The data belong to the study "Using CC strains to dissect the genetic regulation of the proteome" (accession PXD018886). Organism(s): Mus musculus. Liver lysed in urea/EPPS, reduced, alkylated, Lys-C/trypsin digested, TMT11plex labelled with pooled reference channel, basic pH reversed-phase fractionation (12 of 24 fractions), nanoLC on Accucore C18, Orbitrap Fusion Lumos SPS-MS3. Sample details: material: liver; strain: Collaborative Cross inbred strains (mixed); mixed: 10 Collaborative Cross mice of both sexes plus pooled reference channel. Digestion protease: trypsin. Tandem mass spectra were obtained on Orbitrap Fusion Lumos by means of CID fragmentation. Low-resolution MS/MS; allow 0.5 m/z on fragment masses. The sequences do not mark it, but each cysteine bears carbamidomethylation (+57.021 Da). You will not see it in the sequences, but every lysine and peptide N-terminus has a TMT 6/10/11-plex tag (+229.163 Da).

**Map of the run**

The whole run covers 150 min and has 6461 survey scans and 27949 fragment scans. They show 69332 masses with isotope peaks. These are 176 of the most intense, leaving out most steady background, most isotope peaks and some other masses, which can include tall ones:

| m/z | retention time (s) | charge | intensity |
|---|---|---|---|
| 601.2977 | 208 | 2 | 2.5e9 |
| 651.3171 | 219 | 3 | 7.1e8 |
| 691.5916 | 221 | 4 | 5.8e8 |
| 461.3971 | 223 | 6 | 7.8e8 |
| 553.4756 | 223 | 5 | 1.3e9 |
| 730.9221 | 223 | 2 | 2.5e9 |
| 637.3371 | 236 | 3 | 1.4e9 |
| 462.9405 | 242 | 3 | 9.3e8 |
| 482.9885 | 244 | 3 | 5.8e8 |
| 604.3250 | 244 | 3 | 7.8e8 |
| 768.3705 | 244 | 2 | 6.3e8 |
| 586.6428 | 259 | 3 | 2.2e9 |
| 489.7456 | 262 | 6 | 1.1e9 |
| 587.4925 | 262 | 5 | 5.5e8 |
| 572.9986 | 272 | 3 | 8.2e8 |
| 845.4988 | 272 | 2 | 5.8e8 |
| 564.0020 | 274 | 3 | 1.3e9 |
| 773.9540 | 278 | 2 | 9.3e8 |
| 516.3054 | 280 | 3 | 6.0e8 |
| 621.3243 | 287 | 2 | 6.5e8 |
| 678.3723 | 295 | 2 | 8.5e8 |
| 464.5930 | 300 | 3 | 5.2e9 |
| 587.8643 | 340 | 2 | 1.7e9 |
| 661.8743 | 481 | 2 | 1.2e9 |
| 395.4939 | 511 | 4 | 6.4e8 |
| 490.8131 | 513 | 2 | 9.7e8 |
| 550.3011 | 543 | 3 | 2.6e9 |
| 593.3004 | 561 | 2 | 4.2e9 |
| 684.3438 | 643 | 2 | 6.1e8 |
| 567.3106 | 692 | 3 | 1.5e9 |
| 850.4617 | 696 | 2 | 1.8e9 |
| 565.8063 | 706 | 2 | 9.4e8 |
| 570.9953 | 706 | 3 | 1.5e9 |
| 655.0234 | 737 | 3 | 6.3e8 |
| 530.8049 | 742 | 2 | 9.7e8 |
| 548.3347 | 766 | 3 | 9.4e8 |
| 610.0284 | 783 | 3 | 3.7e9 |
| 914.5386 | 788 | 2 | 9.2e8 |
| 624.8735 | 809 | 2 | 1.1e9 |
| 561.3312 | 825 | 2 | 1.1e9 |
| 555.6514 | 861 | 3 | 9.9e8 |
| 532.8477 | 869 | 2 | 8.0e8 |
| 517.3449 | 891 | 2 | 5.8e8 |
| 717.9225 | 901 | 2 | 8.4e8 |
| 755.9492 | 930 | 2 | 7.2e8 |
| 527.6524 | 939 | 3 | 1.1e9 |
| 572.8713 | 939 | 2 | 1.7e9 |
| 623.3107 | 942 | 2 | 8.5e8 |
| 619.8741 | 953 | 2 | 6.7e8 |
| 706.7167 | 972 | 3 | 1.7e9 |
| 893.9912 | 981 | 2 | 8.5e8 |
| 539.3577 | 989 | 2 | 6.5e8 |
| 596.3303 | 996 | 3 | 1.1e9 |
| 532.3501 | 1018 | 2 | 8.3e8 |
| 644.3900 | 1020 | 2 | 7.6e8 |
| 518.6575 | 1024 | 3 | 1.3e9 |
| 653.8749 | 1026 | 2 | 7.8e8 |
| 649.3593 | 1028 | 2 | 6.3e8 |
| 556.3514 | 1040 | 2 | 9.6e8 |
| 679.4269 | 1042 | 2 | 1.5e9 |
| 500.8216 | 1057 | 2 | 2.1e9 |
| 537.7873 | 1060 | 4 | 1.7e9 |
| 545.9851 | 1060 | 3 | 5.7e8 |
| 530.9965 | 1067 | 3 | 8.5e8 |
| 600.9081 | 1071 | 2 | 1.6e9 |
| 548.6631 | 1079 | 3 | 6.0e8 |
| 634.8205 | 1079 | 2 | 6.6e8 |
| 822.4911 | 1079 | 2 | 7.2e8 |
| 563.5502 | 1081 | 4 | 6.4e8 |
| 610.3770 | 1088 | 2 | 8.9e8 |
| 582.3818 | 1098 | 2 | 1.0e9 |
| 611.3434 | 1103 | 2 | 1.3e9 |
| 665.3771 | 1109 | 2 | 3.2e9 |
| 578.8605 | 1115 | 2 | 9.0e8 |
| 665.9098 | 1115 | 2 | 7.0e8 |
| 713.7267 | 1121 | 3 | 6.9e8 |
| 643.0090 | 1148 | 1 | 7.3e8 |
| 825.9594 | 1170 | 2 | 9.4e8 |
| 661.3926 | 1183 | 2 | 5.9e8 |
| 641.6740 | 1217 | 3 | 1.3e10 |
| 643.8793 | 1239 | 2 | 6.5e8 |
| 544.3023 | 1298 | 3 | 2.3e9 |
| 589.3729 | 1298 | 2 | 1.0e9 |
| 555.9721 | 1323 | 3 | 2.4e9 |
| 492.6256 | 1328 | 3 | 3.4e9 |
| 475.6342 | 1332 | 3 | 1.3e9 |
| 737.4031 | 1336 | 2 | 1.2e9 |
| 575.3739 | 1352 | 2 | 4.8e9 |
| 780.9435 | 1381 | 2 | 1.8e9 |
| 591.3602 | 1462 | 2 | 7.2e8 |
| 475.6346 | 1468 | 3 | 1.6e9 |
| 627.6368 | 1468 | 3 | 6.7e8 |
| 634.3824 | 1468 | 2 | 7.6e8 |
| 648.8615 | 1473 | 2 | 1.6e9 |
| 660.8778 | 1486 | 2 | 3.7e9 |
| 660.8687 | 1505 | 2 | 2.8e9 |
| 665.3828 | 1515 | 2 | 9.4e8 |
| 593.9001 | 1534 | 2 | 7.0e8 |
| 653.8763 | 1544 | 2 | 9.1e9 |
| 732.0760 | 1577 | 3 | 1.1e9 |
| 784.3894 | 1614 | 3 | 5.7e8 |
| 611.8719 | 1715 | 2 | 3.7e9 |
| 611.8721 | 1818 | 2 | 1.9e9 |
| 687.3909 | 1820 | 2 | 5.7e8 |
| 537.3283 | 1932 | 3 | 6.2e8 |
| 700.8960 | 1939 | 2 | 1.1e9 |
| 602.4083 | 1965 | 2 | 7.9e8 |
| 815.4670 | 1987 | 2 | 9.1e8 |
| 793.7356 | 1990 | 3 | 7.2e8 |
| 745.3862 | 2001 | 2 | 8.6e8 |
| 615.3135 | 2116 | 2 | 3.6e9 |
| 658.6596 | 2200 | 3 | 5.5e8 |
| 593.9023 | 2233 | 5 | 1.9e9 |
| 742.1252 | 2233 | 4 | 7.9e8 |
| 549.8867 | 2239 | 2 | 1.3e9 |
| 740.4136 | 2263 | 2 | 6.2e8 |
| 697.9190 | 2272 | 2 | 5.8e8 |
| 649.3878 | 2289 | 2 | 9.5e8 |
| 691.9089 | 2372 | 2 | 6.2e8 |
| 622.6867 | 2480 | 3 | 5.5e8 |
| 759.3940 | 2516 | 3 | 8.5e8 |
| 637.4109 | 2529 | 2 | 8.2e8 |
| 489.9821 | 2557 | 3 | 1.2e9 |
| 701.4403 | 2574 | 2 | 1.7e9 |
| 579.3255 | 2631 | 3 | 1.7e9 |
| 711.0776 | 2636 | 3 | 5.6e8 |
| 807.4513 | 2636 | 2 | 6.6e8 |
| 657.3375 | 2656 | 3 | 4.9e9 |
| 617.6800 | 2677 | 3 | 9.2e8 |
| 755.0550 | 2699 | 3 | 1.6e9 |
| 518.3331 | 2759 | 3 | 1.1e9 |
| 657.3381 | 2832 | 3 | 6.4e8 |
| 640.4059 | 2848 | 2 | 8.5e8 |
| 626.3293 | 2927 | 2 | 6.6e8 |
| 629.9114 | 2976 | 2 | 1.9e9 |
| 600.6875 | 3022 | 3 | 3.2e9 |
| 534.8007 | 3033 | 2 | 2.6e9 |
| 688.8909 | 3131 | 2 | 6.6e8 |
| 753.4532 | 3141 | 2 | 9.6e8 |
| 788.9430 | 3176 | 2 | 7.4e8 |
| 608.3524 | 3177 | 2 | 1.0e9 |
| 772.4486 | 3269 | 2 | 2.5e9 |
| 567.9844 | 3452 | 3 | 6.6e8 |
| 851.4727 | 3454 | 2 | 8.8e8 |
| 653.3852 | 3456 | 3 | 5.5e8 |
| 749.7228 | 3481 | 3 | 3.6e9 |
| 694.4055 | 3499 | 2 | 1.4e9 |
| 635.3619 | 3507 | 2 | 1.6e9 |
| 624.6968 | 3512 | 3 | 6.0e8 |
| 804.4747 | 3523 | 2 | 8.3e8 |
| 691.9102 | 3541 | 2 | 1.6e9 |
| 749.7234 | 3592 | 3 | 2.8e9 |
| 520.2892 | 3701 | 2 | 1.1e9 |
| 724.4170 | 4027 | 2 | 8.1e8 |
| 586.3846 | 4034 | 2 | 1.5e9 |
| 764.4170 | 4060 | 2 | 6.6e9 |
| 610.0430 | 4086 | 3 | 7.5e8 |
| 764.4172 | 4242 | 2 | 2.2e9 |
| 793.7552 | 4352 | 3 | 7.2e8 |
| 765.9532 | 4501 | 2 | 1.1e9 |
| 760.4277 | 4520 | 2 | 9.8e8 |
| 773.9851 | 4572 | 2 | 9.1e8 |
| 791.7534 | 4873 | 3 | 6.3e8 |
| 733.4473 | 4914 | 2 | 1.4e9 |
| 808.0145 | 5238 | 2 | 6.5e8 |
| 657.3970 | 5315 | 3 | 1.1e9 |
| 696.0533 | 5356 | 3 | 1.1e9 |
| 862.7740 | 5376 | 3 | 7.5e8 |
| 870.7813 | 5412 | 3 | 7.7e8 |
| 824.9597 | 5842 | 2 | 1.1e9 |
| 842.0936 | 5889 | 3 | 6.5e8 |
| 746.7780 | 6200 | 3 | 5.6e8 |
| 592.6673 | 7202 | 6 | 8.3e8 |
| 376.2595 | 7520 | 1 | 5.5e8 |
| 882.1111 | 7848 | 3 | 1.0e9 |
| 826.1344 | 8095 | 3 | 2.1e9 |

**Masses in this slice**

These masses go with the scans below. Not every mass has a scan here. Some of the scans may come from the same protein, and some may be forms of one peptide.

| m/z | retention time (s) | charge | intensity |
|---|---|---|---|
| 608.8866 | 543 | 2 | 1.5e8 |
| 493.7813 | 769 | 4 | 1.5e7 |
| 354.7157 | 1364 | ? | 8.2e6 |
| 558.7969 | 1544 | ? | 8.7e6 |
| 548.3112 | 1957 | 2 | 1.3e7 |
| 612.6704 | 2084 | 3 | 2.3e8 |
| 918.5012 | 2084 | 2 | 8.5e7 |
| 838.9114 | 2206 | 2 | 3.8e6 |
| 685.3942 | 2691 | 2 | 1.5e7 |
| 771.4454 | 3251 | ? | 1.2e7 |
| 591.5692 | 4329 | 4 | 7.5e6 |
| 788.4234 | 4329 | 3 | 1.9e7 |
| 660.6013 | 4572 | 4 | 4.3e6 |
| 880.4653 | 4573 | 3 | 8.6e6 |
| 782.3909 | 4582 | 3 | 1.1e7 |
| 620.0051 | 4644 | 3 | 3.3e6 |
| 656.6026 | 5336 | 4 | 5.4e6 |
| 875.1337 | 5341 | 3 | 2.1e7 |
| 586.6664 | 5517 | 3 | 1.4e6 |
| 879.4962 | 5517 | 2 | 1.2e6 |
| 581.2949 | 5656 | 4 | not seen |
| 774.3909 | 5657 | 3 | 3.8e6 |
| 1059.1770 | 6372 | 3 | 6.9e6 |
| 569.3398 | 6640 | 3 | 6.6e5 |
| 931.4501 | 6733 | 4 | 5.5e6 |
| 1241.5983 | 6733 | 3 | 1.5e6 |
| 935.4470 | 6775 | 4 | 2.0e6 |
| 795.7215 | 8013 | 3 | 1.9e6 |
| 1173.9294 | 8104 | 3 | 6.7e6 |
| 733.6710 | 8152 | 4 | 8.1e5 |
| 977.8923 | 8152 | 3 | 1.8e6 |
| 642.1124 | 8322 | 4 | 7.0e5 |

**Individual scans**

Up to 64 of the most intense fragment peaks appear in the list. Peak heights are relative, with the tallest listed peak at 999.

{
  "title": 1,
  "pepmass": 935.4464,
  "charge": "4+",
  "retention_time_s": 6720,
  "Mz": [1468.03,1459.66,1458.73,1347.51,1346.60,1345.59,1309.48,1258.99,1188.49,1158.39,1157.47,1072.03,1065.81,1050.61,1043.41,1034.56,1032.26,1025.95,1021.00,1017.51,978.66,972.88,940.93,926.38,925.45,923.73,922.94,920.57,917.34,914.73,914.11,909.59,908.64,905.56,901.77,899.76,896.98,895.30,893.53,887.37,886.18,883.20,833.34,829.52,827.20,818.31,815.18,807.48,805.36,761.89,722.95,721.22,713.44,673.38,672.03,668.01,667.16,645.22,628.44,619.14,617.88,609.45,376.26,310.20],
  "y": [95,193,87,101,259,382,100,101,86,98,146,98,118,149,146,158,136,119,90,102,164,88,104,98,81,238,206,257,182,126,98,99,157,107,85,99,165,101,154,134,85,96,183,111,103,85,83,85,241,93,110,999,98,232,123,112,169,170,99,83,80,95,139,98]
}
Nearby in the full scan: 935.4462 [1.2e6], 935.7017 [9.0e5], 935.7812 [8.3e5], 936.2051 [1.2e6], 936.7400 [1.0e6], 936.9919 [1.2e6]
Peptide call: NYDGDVQSDSVAQGYGSLGM[Oxidation]MTSVLICPDGK
Reliability: tentative
Runners-up: NYDGDVQSDSVAQGYGSLGMM[Oxidation]TSVLICPDGK [doubtful]
The doubt is over which residue is modified.
Peak identities, taking the likeliest candidate: 376.26 (y1) | 609.45 (y9(2+)) | 645.22 (y4) | 805.36 (y5) | 893.53 (b6) | 1034.56 (b18-H2O(2+)) | 1043.41 (b18(2+)) | 1072.03 (b19(2+)) | 1258.99 (y22(2+)) | 1345.59 (b24-H2O(2+)) | 1458.73 (b26-H2O(2+)) | 1468.03 (b26(2+))

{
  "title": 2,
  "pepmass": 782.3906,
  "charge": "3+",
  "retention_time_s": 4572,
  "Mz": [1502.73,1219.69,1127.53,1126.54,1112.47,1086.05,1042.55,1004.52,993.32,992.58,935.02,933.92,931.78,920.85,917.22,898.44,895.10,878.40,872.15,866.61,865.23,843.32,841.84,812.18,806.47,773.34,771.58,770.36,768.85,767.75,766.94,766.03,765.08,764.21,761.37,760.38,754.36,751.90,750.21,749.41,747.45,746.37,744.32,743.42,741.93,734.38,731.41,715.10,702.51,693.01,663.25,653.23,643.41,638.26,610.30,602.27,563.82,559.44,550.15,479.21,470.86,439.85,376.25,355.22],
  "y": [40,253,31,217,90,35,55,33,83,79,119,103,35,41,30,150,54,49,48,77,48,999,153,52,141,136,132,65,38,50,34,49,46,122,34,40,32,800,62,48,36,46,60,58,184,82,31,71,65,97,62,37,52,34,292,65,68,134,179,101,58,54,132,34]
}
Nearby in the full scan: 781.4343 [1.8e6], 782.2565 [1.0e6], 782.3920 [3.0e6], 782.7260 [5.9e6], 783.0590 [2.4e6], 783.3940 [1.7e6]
Peptide call: GLSDLQPWPEQMAIACGSR
Reliability: confident
Peak identities: 479.21 (y4) | 550.15 (y5) | 602.27 (b4) | 610.30 (y11(2+)) | 663.25 (y6) | 734.38 (y7) | 751.90 (y13(2+)) | 806.47 (b12(2+)) | 841.84 (b13(2+)) | 843.32 (b6) | 865.23 (y8) | 898.44 (b14(2+)) | 933.92 (b15(2+)) | 993.32 (y9) | 1042.55 (b17(2+)) | 1086.05 (b18(2+)) | 1126.54 (b8) | 1127.53 (b8+i) | 1219.69 (y11) | 1502.73 (y13)

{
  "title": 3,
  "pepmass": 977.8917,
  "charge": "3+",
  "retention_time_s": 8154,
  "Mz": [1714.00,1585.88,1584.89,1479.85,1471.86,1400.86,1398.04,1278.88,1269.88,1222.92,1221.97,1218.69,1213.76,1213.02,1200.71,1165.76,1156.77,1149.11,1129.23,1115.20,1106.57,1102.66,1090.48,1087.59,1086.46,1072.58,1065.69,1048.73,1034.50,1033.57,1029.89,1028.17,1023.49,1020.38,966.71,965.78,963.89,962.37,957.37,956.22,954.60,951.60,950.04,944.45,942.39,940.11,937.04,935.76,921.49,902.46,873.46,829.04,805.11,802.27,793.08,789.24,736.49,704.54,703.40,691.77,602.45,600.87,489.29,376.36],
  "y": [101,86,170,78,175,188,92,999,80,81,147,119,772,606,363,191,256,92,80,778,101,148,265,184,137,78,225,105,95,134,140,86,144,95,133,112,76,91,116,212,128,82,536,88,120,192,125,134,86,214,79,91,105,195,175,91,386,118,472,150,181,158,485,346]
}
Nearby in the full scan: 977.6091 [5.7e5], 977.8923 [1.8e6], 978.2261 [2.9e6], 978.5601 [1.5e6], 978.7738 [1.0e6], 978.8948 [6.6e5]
Peptide call: VNTSSALANISLALEQGCAVTLLK
Reliability: confident
Peak identities: 376.36 (y1) | 489.29 (y2) | 602.45 (y3) | 703.40 (y4) | 704.54 (y4+i) | 736.49 (b13(2+)) | 789.24 (b6) | 793.08 (b14(2+)) | 873.46 (y6) | 902.46 (b7) | 921.49 (b16(2+)) | 950.04 (b17(2+)) | 1029.89 (b18(2+)) | 1033.57 (y7) | 1034.50 (y7+i) | 1065.69 (b19(2+)) | 1087.59 (b9) | 1090.48 (y8) | 1115.20 (b20(2+)) | 1156.77 (b21-H2O(2+)) | 1165.76 (b21(2+)) | 1200.71 (b10) | 1213.02 (b22-H2O(2+)) | 1218.69 (y9) | 1269.88 (b23-H2O(2+) or b11-H2O) | 1278.88 (b23(2+)) | 1400.86 (b12) | 1471.86 (b13) | 1584.89 (b14) | 1585.88 (b14+i) | 1714.00 (b15)

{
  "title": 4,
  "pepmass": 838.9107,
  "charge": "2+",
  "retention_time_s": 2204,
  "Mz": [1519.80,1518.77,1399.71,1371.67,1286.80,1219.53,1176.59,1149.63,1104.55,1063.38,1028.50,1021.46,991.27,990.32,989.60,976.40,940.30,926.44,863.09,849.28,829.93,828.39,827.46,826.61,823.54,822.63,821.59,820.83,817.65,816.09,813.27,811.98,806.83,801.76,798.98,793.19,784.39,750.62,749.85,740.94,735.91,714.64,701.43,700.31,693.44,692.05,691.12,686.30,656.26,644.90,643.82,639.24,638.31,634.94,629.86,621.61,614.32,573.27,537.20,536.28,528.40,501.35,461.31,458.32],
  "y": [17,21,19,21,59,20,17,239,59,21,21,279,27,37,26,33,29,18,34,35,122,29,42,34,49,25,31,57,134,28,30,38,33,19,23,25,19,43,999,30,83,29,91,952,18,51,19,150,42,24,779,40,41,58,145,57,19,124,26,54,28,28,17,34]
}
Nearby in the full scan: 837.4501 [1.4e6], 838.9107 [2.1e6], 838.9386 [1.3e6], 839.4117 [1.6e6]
Peptide call: IDDIYGDQHLVC
Reliability: confident
Peak identities: 458.32 (b2) | 528.40 (y4) | 573.27 (b3) | 638.31 (y5-H2O) | 643.82 (b9(2+)) | 656.26 (y5) | 686.30 (b4) | 700.31 (b10(2+)) | 749.85 (b11(2+)) | 829.93 (parent-H2O(2+)) | 849.28 (b5) | 1021.46 (b7) | 1104.55 (y9) | 1149.63 (b8) | 1219.53 (y10) | 1371.67 (a10) | 1399.71 (b10)

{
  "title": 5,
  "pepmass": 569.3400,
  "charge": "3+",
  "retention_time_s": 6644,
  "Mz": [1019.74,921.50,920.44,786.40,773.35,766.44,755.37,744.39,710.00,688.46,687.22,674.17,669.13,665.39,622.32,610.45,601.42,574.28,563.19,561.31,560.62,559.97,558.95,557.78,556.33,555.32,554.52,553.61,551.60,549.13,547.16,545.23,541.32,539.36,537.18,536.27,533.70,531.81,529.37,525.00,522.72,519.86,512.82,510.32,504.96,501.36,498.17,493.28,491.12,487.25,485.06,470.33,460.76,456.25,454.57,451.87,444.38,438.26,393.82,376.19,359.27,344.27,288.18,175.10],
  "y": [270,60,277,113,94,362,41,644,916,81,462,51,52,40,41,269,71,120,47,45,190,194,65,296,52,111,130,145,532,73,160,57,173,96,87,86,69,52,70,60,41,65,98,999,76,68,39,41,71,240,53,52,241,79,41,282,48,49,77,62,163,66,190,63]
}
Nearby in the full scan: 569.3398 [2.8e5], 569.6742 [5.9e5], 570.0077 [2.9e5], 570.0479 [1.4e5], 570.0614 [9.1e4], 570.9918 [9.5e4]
Peptide call: LLTDTFVLSQALR
Reliability: confident
Peak identities: 175.10 (y1) | 288.18 (y2) | 344.27 (y6(2+)) | 359.27 (y3) | 393.82 (y7(2+)) | 438.26 (b2-H2O) | 451.87 (b6-H2O(2+)) | 456.25 (b2) | 460.76 (b6(2+)) | 487.25 (y4) | 501.36 (b7-H2O(2+)) | 510.32 (b7(2+)) | 529.37 (a3) | 539.36 (b3-H2O) | 557.78 (b8-H2O(2+)) | 574.28 (y5) | 601.42 (b9-H2O(2+)) | 610.45 (b9(2+)) | 665.39 (b10-H2O(2+)) | 687.22 (y6) | 710.00 (b11(2+)) | 755.37 (b5-H2O) | 766.44 (b12(2+)) | 773.35 (b5) | 786.40 (y7) | 920.44 (b6) | 921.50 (b6+i)

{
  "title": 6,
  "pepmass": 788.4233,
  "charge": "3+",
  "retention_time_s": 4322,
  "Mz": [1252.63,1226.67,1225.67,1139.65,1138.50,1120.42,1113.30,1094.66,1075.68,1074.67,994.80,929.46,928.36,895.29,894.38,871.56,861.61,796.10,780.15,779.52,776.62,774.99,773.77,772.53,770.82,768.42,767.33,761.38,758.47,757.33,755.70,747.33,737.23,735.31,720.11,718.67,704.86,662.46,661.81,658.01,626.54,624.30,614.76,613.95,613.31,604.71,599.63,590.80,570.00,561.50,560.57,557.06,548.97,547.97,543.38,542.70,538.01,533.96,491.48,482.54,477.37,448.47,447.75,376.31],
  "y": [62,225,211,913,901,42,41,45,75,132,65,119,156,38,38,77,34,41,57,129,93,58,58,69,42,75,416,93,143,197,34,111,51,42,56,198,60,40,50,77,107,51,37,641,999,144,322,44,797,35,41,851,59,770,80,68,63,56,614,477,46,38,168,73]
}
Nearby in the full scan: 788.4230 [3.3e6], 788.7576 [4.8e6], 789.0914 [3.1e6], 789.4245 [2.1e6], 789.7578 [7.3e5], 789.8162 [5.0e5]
Peptide call: DISLVHSMIPLGSCTM[Oxidation]K
Reliability: confident
Peak identities: 376.31 (y1) | 447.75 (b6(2+)) | 491.48 (b7(2+)) | 547.97 (b8-H2O(2+)) | 557.06 (b8(2+)) | 570.00 (y8(2+)) | 604.71 (b9-H2O(2+) or b9-NH3(2+)) | 613.31 (b9(2+)) | 624.30 (y3) | 626.54 (y9(2+)) | 661.81 (b10(2+)) | 718.67 (b11(2+)) | 735.31 (y11(2+)) | 747.33 (b12(2+)) | 757.33 (b5) | 767.33 (y4-NH3) | 768.42 (y4-NH3+i) | 894.38 (b6) | 928.36 (y6) | 1138.50 (y8) | 1225.67 (b9)

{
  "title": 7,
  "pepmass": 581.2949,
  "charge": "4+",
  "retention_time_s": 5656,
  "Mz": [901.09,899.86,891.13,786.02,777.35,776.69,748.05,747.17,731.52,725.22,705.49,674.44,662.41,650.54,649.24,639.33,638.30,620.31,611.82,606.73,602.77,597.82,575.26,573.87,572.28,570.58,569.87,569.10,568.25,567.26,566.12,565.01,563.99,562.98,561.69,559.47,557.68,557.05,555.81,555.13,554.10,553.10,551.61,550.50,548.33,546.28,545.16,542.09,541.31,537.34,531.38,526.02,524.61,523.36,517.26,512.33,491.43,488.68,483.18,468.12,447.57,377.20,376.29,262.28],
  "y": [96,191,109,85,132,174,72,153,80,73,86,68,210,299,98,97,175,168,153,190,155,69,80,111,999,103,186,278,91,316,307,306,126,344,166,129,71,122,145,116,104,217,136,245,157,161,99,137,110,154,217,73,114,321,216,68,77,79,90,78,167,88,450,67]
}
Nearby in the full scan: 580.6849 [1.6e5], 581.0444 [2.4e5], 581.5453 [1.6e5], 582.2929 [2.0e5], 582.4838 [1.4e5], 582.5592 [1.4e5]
Peptide call: CVEEFQSLTSCLDFK isolated at M+1
Reliability: confident
Peak identities: 262.28 (y2(2+)) | 376.29 (y1) | 377.20 (y1+i) | 523.36 (y2) | 550.50 (y7(2+)) | 597.82 (y8-H2O(2+)) | 611.82 (b8(2+)) | 638.30 (y3) | 639.33 (y3+i) | 650.54 (y9(2+)) | 662.41 (b9(2+)) | 786.02 (b11(2+)) | 899.86 (b13(2+))

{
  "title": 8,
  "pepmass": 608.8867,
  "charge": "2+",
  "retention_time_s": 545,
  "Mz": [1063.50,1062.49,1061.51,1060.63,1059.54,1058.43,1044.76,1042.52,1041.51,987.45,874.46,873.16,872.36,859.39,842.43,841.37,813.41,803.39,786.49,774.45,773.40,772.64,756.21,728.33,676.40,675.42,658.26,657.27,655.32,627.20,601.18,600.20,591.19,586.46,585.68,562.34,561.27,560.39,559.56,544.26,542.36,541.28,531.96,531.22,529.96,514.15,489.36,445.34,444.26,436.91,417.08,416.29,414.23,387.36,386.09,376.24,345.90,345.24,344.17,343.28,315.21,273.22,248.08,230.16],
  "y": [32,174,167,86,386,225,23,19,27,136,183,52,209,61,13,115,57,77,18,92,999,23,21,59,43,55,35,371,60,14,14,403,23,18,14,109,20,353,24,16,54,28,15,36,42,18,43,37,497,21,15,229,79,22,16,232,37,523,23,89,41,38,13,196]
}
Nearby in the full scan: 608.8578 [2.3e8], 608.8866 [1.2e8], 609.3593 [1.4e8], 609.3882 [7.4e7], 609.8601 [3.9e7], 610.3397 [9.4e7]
Peptide call: LAQDALK
Reliability: fairly confident
Peak identities: 315.21 (a1) | 343.28 (b1) | 376.24 (y1) | 414.23 (b2) | 489.36 (y2) | 560.39 (y3) | 561.27 (y3+i) | 600.20 (parent-H2O(2+)) | 657.27 (b4) | 675.42 (y4) | 728.33 (b5) | 803.39 (y5) | 813.41 (a6) | 841.37 (b6) | 842.43 (b6+i) | 874.46 (y6)

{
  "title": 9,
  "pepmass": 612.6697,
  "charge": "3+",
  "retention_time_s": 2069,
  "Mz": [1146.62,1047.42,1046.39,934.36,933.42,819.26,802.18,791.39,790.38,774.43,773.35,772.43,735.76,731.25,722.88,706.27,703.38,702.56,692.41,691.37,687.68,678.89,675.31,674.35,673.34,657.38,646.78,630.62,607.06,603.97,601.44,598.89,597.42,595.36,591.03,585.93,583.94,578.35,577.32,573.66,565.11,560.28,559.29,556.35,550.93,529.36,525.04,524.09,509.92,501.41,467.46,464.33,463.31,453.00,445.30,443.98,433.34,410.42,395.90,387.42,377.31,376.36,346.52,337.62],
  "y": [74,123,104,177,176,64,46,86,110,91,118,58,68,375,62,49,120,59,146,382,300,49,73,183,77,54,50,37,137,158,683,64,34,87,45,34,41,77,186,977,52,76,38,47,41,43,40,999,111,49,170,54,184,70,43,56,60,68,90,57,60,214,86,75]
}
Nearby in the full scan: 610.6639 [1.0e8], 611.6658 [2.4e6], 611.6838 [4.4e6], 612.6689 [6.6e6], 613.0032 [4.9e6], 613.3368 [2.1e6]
Peptide call: SEEMLNIVNNSK
Reliability: confident
Peak identities: 376.36 (y1) | 377.31 (y1+i) | 395.90 (y5(2+)) | 445.30 (y2-H2O) | 463.31 (y2) | 464.33 (y2+i) | 467.46 (b6(2+)) | 524.09 (b7(2+)) | 559.29 (y3-H2O) | 560.28 (y3-NH3) | 573.66 (b8(2+)) | 577.32 (y3) | 578.35 (y3+i) | 673.34 (y4-H2O) | 674.35 (y4-NH3) | 675.31 (y4-NH3+i) | 687.68 (b10(2+) or y10-NH3(2+)) | 691.37 (y4) | 692.41 (y4+i) | 706.27 (b4) | 731.25 (b11(2+)) | 772.43 (y5-H2O) | 773.35 (y5-NH3) | 790.38 (y5) | 933.42 (b6) | 1046.39 (b7)

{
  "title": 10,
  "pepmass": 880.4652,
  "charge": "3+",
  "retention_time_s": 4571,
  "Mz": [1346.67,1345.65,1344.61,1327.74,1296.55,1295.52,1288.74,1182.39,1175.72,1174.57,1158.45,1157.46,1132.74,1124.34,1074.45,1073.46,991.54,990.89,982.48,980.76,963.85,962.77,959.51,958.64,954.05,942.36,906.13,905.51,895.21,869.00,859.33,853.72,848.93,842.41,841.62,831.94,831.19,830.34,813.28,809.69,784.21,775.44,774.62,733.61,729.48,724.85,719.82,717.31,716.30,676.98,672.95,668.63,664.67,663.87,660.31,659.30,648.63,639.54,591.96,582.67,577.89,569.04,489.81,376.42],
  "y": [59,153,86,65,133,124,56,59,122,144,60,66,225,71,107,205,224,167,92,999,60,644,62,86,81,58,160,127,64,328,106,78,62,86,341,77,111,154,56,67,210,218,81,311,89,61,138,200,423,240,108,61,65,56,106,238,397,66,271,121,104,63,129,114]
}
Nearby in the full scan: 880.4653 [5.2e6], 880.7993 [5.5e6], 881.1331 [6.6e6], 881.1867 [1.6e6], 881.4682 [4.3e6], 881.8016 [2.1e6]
Peptide call: HM[Oxidation]GPLNTWIGLTDQNGPWK
Reliability: confident
Peak identities: 591.96 (b8(2+)) | 648.63 (b9(2+)) | 659.30 (y3) | 660.31 (y3+i) | 663.87 (y10-H2O(2+)) | 672.95 (y10(2+)) | 676.98 (b10(2+)) | 716.30 (y4) | 717.31 (y4+i) | 729.48 (y11(2+)) | 733.61 (b11(2+)) | 784.21 (b12(2+)) | 830.34 (y5) | 841.62 (b13(2+)) | 905.51 (b14(2+)) | 962.77 (b15(2+)) | 990.89 (b16(2+)) | 1073.46 (y7) | 1074.45 (y7+i) | 1132.74 (b18(2+)) | 1157.46 (y8-NH3) | 1158.45 (y8-NH3+i) | 1174.57 (y8) | 1175.72 (y8+i) | 1182.39 (b8) | 1295.52 (b9) | 1344.61 (y10)

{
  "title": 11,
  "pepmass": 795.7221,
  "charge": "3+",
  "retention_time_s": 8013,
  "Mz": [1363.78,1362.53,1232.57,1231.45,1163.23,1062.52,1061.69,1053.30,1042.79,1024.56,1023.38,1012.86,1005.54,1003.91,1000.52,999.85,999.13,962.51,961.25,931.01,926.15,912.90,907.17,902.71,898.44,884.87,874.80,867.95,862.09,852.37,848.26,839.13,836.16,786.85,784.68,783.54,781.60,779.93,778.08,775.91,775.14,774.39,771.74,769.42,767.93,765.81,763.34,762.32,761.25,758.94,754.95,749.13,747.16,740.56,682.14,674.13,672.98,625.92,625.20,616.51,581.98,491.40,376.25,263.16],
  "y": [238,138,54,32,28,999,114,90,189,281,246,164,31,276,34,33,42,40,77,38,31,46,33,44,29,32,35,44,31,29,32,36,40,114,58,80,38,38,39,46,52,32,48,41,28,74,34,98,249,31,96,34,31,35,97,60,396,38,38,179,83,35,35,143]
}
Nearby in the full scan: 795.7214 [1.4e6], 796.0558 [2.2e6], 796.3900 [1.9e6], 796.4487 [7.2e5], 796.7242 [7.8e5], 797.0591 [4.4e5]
Peptide call: EDGSFSFYSLPSGGYTVVPF
Reliability: fairly confident
Peak identities: 263.16 (y2) | 581.98 (b8(2+)) | 672.98 (b10-H2O(2+)) | 682.14 (b10(2+)) | 852.37 (b6) | 1003.91 (b17-H2O(2+) or b17-NH3(2+)) | 1012.86 (b17(2+)) | 1023.38 (y10) | 1053.30 (b18-H2O(2+)) | 1231.45 (b9-H2O) | 1362.53 (b10)

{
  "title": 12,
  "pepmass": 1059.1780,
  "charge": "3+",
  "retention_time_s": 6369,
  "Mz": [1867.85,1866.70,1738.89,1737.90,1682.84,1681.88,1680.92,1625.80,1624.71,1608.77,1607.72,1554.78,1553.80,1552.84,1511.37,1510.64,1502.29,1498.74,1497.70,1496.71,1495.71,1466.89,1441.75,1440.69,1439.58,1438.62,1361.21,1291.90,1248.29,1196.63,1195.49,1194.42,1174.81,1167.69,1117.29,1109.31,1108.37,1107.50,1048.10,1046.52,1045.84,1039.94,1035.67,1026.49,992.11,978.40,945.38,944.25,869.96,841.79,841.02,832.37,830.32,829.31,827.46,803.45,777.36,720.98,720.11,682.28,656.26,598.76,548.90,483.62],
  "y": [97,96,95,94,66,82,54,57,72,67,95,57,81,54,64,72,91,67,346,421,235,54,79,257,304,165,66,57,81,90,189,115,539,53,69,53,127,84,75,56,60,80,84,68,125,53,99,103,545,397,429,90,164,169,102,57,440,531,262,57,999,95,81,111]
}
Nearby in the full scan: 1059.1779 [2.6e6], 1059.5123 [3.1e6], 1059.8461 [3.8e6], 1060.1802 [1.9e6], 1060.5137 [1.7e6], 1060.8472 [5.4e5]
Peptide call: ARPPGQEMVDELQGPFSYDFSYWAR
Reliability: confident
Peak identities: 483.62 (b7(2+)) | 548.90 (b8(2+)) | 598.76 (b9(2+)) | 656.26 (b10(2+)) | 682.28 (y5) | 720.11 (y11(2+) or b11(2+)) | 777.36 (b12(2+)) | 803.45 (y13-H2O(2+)) | 829.31 (y6) | 832.37 (b13-NH3(2+) or b13-H2O(2+)) | 841.02 (b13(2+)) | 944.25 (y7) | 1107.50 (y8) | 1194.42 (y9) | 1195.49 (b9) | 1196.63 (b9+i) | 1438.62 (y11) | 1439.58 (b11) | 1440.69 (b11+i) | 1495.71 (y12) | 1552.84 (b12) | 1680.92 (b13) | 1737.90 (b14) | 1738.89 (b14+i)

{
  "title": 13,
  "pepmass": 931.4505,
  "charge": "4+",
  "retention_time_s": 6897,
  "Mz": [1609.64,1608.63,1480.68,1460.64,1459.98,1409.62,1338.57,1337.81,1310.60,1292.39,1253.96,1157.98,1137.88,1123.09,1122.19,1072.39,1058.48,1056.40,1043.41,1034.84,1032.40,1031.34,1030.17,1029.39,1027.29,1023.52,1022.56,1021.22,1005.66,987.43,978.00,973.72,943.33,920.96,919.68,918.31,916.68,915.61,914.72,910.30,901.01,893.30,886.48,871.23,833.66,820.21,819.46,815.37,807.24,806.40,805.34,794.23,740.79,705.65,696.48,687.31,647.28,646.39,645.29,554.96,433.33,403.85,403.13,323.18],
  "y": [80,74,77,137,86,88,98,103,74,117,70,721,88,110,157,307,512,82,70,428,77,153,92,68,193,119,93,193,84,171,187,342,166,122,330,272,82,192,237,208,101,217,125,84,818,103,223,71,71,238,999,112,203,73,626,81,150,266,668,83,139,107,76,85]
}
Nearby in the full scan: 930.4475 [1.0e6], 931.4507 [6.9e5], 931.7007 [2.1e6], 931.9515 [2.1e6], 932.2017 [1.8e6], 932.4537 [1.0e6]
Peptide call: NYDGDVQSDSVAQGYGSLGMMTSVLICPDGK
Reliability: confident
Peak identities: 323.18 (y4(2+)) | 403.13 (y5(2+)) | 433.33 (y2) | 645.29 (y4) | 646.39 (y4+i) | 740.79 (b12(2+)) | 794.23 (b5) | 805.34 (y5) | 806.40 (y5+i) | 819.46 (y13(2+)) | 893.30 (b6) | 914.72 (b15(2+)) | 918.31 (y6) | 919.68 (y15(2+)) | 943.33 (b16(2+)) | 978.00 (b17-H2O(2+)) | 987.43 (b17(2+)) | 1029.39 (y17(2+)) | 1031.34 (y7) | 1032.40 (y7+i) | 1034.84 (b18-H2O(2+)) | 1043.41 (b18(2+)) | 1058.48 (y18(2+)) | 1072.39 (b19(2+)) | 1122.19 (y19(2+)) | 1137.88 (b20(2+)) | 1157.98 (y20(2+)) | 1253.96 (b22(2+)) | 1292.39 (b10-H2O) | 1310.60 (b10) | 1409.62 (b11) | 1459.98 (b26(2+)) | 1480.68 (b12)

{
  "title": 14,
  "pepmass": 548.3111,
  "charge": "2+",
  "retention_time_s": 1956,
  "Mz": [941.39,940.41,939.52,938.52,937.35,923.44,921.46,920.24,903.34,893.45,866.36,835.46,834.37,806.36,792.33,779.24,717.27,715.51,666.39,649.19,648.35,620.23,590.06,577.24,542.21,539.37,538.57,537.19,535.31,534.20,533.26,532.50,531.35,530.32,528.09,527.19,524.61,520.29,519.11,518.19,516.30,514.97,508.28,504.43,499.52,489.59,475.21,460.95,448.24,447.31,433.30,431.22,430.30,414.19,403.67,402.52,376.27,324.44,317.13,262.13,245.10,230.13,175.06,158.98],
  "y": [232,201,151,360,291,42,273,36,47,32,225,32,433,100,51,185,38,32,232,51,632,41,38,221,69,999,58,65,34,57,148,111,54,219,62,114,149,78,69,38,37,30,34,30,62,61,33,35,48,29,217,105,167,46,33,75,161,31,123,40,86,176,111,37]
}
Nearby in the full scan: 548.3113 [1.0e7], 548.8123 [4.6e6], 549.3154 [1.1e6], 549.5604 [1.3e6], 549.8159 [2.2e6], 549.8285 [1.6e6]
Peptide call: SIFAWSR
Reliability: confident
Peak identities: 158.98 (immonium W) | 175.06 (y1) | 245.10 (y2-NH3) | 262.13 (y2) | 317.13 (b1) | 430.30 (b2) | 448.24 (y3) | 519.11 (y4) | 539.37 (parent-H2O(2+)) | 577.24 (b3) | 648.35 (b4) | 666.39 (y5) | 779.24 (y6) | 834.37 (b5) | 835.46 (b5+i) | 893.45 (a6) | 903.34 (b6-H2O) | 921.46 (b6)

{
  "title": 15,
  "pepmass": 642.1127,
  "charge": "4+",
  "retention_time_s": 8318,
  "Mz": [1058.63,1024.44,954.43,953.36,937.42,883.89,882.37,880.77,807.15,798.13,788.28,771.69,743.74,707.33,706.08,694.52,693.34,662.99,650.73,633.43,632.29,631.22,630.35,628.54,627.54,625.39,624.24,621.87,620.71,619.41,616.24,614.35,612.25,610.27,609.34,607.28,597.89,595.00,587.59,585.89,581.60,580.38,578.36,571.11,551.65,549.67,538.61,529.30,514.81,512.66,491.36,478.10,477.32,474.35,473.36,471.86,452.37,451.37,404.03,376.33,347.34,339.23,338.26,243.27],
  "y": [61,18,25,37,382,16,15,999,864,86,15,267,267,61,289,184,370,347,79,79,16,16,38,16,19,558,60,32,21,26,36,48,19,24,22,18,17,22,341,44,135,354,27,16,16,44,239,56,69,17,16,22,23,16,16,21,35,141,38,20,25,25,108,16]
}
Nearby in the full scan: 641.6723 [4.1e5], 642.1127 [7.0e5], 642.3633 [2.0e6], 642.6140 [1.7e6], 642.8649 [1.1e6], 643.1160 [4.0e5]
Peptide call: LSDRPQLPYLEAFILEIYR
Reliability: confident
Peak identities: 338.26 (y2) | 347.34 (y5(2+)) | 451.37 (y3) | 452.37 (y3+i) | 477.32 (y7(2+)) | 580.38 (y4) | 693.34 (y5) | 694.52 (y5+i) | 771.69 (b11(2+)) | 798.13 (b12-H2O(2+)) | 807.15 (b12(2+)) | 880.77 (b13(2+)) | 937.42 (b14(2+))

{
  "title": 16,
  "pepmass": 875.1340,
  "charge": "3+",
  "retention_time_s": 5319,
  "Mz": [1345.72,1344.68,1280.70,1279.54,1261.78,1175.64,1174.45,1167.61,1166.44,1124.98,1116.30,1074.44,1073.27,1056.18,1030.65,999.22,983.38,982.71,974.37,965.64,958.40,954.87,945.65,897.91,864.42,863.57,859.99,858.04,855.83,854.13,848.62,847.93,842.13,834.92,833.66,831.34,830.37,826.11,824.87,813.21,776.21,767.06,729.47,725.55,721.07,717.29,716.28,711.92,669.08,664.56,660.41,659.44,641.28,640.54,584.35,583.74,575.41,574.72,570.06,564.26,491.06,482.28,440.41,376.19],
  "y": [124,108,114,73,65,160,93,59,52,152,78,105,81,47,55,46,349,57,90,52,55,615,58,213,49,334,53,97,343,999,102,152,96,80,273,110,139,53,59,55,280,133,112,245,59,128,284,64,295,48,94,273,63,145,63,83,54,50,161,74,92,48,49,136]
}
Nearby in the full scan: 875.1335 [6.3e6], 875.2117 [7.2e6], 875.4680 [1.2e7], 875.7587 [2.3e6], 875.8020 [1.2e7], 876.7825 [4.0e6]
Relative to scan 10, the neutral mass is about 15.99 Da lighter. Recurring here: scan 10's y3, y4, y5, y7, y8, y10 and y11(2+). Moved by the same mass, divided by the ion's charge: that scan's b8 to 1166.44, b8(2+) to 583.74, b9 to 1279.54, b9(2+) to 640.54, b10(2+) to 669.08.
Peptide call: HMGPLNTWIGLTDQNGPWK
Reliability: confident
Peak identities: 376.19 (y1) | 440.41 (b6(2+)) | 491.06 (b7(2+)) | 583.74 (b8(2+)) | 640.54 (b9(2+)) | 641.28 (y3-H2O) | 659.44 (y3) | 660.41 (y3+i) | 669.08 (b10(2+)) | 716.28 (y4) | 717.29 (y4+i) | 725.55 (b11(2+)) | 729.47 (y11(2+)) | 767.06 (b12-H2O(2+)) | 776.21 (b12(2+)) | 830.37 (y5) | 833.66 (b13(2+)) | 897.91 (b14(2+)) | 954.87 (b15(2+)) | 958.40 (y6) | 983.38 (b16(2+)) | 1073.27 (y7) | 1124.98 (b18(2+)) | 1166.44 (b8) | 1174.45 (y8) | 1279.54 (b9) | 1344.68 (y10)

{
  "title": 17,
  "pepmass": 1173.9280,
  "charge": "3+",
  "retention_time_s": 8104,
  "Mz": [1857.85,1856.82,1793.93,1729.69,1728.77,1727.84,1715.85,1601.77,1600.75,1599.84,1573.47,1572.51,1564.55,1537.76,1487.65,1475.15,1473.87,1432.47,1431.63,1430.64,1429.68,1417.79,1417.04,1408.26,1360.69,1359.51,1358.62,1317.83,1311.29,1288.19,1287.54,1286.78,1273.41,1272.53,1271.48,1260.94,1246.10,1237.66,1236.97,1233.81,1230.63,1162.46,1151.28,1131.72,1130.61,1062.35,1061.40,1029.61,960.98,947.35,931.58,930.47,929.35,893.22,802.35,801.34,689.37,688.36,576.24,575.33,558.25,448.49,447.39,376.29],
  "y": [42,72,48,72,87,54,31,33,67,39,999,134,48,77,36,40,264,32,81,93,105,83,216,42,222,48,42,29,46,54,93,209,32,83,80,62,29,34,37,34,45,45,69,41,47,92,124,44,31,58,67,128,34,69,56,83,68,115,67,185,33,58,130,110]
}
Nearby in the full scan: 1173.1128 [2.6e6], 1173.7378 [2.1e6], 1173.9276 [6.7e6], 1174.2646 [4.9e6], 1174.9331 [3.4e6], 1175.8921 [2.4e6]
Peptide call: CDQDAQNPLSAGLQGACLMETVELLQAK isolated at M+1
Reliability: tentative
Runners-up: CDQDAQN[Deamidated]PLSAGLQGACLMETVELLQAK [doubtful]; CDQDAQNPLSAGLQ[Deamidated]GACLMETVELLQAK [doubtful]
Peak identities, taking the likeliest candidate: 376.29 (y1) | 447.39 (y2) | 558.25 (y3-NH3) | 575.33 (y3) | 576.24 (y3+i) | 688.36 (y4) | 689.37 (y4+i) | 801.34 (b5-H2O or y5) | 929.35 (b6-H2O) | 930.47 (y6) | 931.58 (y6+i) | 947.35 (b6) | 1029.61 (y7) | 1061.40 (b7) | 1062.35 (b7+i) | 1271.48 (b9) | 1286.78 (y22(2+)) | 1358.62 (b10) | 1359.51 (b23(2+)) | 1429.68 (b11) | 1430.64 (b11+i) | 1572.51 (b27(2+)) | 1599.84 (b13) | 1727.84 (b14)

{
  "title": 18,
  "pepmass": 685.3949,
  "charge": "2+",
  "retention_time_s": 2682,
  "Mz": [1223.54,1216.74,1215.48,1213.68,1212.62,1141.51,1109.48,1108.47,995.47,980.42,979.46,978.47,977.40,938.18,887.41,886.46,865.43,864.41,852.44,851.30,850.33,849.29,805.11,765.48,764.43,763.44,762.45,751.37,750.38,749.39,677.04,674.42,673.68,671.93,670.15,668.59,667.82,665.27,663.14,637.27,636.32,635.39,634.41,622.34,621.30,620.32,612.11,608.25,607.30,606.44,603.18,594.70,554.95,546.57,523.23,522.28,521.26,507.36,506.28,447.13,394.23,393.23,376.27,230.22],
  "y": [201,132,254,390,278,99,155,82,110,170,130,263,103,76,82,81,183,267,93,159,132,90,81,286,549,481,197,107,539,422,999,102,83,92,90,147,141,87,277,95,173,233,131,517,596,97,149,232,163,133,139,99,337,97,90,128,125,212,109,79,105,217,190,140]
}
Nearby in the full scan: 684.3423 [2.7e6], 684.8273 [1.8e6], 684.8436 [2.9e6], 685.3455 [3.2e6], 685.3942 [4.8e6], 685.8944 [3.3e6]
Peptide call: YLDELMK
Reliability: fairly confident
Peak identities: 376.27 (y1) | 393.23 (b1) | 506.28 (b2) | 507.36 (y2) | 620.32 (y3) | 621.30 (b3) | 749.39 (y4) | 750.38 (b4) | 751.37 (b4+i) | 864.41 (y5) | 865.43 (y5+i)

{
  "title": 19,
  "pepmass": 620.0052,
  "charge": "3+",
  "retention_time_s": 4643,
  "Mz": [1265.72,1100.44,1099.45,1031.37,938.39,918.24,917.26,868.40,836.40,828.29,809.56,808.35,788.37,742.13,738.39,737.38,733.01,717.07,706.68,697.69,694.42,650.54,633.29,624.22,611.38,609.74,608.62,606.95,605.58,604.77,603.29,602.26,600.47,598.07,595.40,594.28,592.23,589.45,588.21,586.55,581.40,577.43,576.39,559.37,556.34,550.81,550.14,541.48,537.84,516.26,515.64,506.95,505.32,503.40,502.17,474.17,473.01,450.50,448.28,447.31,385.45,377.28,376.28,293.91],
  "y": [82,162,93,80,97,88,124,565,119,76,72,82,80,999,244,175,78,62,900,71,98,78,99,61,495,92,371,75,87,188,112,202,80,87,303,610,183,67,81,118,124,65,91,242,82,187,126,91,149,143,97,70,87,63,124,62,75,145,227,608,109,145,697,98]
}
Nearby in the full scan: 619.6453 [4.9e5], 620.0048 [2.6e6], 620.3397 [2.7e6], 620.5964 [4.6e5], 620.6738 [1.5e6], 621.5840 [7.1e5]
Peptide call: LDN[Deamidated]NTELSFFAK
Reliability: tentative
Runners-up: LDNN[Deamidated]TELSFFAK [tentative]
The doubt is over which residue is modified.
Peak identities, taking the likeliest candidate: 376.28 (y1) | 377.28 (y1+i) | 447.31 (y2) | 448.28 (y2+i) | 450.50 (b6-H2O(2+)) | 506.95 (b7-H2O(2+)) | 516.26 (b7(2+)) | 556.34 (b3-NH3) | 559.37 (b8(2+)) | 576.39 (y3-H2O) | 586.55 (y8(2+)) | 594.28 (y3) | 595.40 (y3+i) | 633.29 (b9(2+)) | 706.68 (b10(2+)) | 733.01 (b11-H2O(2+)) | 742.13 (b11(2+)) | 788.37 (b5) | 828.29 (y5) | 917.26 (b6) | 918.24 (b6+i)

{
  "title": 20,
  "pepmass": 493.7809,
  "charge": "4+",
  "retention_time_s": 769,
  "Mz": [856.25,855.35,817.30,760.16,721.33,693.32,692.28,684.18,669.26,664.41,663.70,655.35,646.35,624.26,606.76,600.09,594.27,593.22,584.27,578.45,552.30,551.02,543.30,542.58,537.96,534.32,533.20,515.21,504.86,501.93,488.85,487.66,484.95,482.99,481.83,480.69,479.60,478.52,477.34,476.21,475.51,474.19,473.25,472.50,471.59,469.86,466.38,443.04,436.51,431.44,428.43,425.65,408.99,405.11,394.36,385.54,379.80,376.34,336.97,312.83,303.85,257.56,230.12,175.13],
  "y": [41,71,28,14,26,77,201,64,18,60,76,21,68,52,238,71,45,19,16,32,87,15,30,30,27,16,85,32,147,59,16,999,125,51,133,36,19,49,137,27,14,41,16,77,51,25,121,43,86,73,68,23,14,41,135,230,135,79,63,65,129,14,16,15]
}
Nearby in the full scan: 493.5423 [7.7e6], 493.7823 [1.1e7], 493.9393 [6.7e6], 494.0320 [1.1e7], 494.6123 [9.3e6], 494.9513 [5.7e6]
Peptide call: DTSLNGFHIPKER
Reliability: confident
Peak identities: 303.85 (y2) | 379.80 (y4(2+)) | 436.51 (y5(2+)) | 504.86 (y6(2+)) | 515.21 (b3-H2O) | 533.20 (b3) | 534.32 (b3+i) | 578.45 (y7(2+)) | 606.76 (y8(2+)) | 646.35 (b4) | 817.30 (b6)

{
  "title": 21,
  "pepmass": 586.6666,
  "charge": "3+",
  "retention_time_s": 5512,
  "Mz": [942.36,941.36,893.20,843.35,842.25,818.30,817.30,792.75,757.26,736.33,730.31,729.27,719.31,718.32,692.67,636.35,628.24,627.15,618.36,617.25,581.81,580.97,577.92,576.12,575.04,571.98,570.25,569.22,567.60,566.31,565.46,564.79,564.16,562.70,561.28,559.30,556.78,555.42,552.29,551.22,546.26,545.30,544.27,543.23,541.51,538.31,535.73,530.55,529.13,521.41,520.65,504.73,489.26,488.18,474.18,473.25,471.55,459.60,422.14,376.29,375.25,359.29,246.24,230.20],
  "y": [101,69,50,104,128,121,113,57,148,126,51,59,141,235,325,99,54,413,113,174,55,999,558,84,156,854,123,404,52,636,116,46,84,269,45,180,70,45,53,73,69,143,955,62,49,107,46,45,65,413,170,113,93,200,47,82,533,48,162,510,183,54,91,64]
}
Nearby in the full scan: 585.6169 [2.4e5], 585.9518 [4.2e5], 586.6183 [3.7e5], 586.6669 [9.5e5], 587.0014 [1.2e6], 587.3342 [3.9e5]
Peptide call: QELELVVTELEAR
Reliability: confident
Peak identities: 246.24 (y2) | 375.25 (y3) | 471.55 (b6(2+)) | 488.18 (y4) | 520.65 (b7(2+)) | 580.97 (parent-H2O(3+)) | 617.25 (y5) | 636.35 (y11(2+) or b9(2+)) | 692.67 (b10(2+)) | 718.32 (y6) | 719.31 (y6+i) | 729.27 (b4) | 817.30 (y7) | 941.36 (b6)

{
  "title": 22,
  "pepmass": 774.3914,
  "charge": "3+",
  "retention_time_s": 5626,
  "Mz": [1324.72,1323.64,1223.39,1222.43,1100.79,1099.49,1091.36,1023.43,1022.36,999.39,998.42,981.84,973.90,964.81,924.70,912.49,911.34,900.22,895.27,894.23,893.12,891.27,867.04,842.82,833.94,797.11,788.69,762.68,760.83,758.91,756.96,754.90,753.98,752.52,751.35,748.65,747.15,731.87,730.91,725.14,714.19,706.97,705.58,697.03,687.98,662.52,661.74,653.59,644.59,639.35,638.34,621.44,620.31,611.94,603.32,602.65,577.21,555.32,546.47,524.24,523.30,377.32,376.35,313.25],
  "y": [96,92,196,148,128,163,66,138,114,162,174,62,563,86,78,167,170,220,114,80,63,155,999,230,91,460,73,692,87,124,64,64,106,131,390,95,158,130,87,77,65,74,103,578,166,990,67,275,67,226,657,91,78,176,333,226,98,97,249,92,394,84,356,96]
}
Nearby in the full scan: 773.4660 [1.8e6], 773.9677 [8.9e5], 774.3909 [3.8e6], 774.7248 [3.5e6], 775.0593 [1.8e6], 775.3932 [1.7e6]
Peptide call: CVEEFQSLTSCLDFK
Reliability: confident
Peak identities: 376.35 (y1 or y4(2+)) | 523.30 (y2) | 524.24 (y2+i) | 555.32 (b7(2+)) | 611.94 (b8(2+)) | 620.31 (y3-H2O) | 638.34 (y3) | 639.35 (y3+i) | 662.52 (b9(2+)) | 697.03 (b10-H2O(2+)) | 714.19 (y10(2+)) | 747.15 (b4) | 751.35 (y4) | 752.52 (y4+i) | 842.82 (b12(2+)) | 894.23 (b5) | 911.34 (y5) | 973.90 (b14(2+)) | 998.42 (y6) | 1022.36 (b6) | 1091.36 (b7-H2O) | 1099.49 (y7) | 1222.43 (b8) | 1323.64 (b9) | 1324.72 (b9+i)

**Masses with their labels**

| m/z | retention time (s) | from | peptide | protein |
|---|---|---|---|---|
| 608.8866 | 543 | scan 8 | LAQDALK | Cyp1a2 (or a close relative) |
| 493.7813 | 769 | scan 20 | DTSLNGFHIPKER | Cyp1a2 |
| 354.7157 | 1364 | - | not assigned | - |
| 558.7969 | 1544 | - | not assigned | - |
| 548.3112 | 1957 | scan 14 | SIFAWSR | Idh1 |
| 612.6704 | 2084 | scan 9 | SEEMLNIVNNSK | Cyp1a2 |
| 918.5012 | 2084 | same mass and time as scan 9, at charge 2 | SEEMLNIVNNSK | Cyp1a2 |
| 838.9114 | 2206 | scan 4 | IDDIYGDQHLVC | Gldc |
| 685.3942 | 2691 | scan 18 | YLDELMK | Iqgap1 |
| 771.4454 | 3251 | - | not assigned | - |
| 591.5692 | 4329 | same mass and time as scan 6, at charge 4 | DISLVHSMIPLGSCTM[Oxidation]K | Gldc |
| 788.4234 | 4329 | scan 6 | DISLVHSMIPLGSCTM[Oxidation]K | Gldc |
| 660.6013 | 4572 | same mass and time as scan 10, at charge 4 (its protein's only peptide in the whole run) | HM[Oxidation]GPLNTWIGLTDQNGPWK | Asgr1 (rests on one peptide) |
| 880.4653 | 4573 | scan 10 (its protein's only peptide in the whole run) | HM[Oxidation]GPLNTWIGLTDQNGPWK | Asgr1 (rests on one peptide) |
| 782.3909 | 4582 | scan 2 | GLSDLQPWPEQMAIACGSR | Alg5 |
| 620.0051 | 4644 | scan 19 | LDN[Deamidated]NTELSFFAK (site uncertain) | Idh1 |
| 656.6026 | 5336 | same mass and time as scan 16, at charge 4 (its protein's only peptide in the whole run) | HMGPLNTWIGLTDQNGPWK | Asgr1 (rests on one peptide) |
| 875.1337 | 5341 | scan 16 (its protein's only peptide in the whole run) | HMGPLNTWIGLTDQNGPWK | Asgr1 (rests on one peptide) |
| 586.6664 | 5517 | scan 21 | QELELVVTELEAR | Myh14 |
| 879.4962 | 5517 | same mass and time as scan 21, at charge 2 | QELELVVTELEAR | Myh14 |
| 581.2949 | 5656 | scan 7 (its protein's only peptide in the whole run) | CVEEFQSLTSCLDFK isolated at M+1 | Apom (rests on one peptide) |
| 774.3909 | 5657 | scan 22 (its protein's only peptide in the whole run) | CVEEFQSLTSCLDFK | Apom (rests on one peptide) |
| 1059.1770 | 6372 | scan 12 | ARPPGQEMVDELQGPFSYDFSYWAR | Nomo1 |
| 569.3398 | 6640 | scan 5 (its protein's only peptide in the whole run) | LLTDTFVLSQALR | Arhgef15 (rests on one peptide) |
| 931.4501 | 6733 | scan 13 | NYDGDVQSDSVAQGYGSLGMMTSVLICPDGK | Idh1 |
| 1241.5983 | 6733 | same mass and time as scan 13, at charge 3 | NYDGDVQSDSVAQGYGSLGMMTSVLICPDGK | Idh1 |
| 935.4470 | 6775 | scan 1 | NYDGDVQSDSVAQGYGSLGM[Oxidation]MTSVLICPDGK (site uncertain) | Idh1 |
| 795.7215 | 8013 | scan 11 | EDGSFSFYSLPSGGYTVVPF | Nomo1 |
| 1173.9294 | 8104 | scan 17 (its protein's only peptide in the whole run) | CDQDAQNPLSAGLQGACLMETVELLQAK isolated at M+1 (uncertain) | Dctn2, if the peptide is right (rests on one peptide) |
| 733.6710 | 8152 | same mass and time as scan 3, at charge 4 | VNTSSALANISLALEQGCAVTLLK | Iqgap1 |
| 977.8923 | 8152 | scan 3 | VNTSSALANISLALEQGCAVTLLK | Iqgap1 |
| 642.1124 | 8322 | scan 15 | LSDRPQLPYLEAFILEIYR | Cyp1a2 |

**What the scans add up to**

- Scans 1, 13, 14 and 19: 3 peptides of Isocitrate dehydrogenase [NADP] cytoplasmic (Idh1, O88844). These scans cover residues 271-301, 332-338 and 346-357 of its 414 residues.
- Scans 3 and 18: 2 peptides of Ras GTPase-activating-like protein IQGAP1 (Iqgap1, Q9JKF1). These scans cover residues 303-326 and 497-503 of its 1657 residues.
- Scans 4 and 6: 2 peptides of Glycine dehydrogenase (decarboxylating), mitochondrial (Gldc, Q91W43). These scans cover residues 550-566 and 994-1005 of its 1025 residues.
- Scans 8, 9, 15 and 20: 4 peptides of Cytochrome P450 1A2 (Cyp1a2, P00186). These scans cover residues 138-144, 212-223, 357-375 and 391-403 of its 513 residues. 1 of the peptides could also come from a close relative.
- Scans 11 and 12: 2 peptides of BOS complex subunit NOMO1 (Nomo1, Q6GQT9). These scans cover residues 267-286 and 726-750 of its 1214 residues.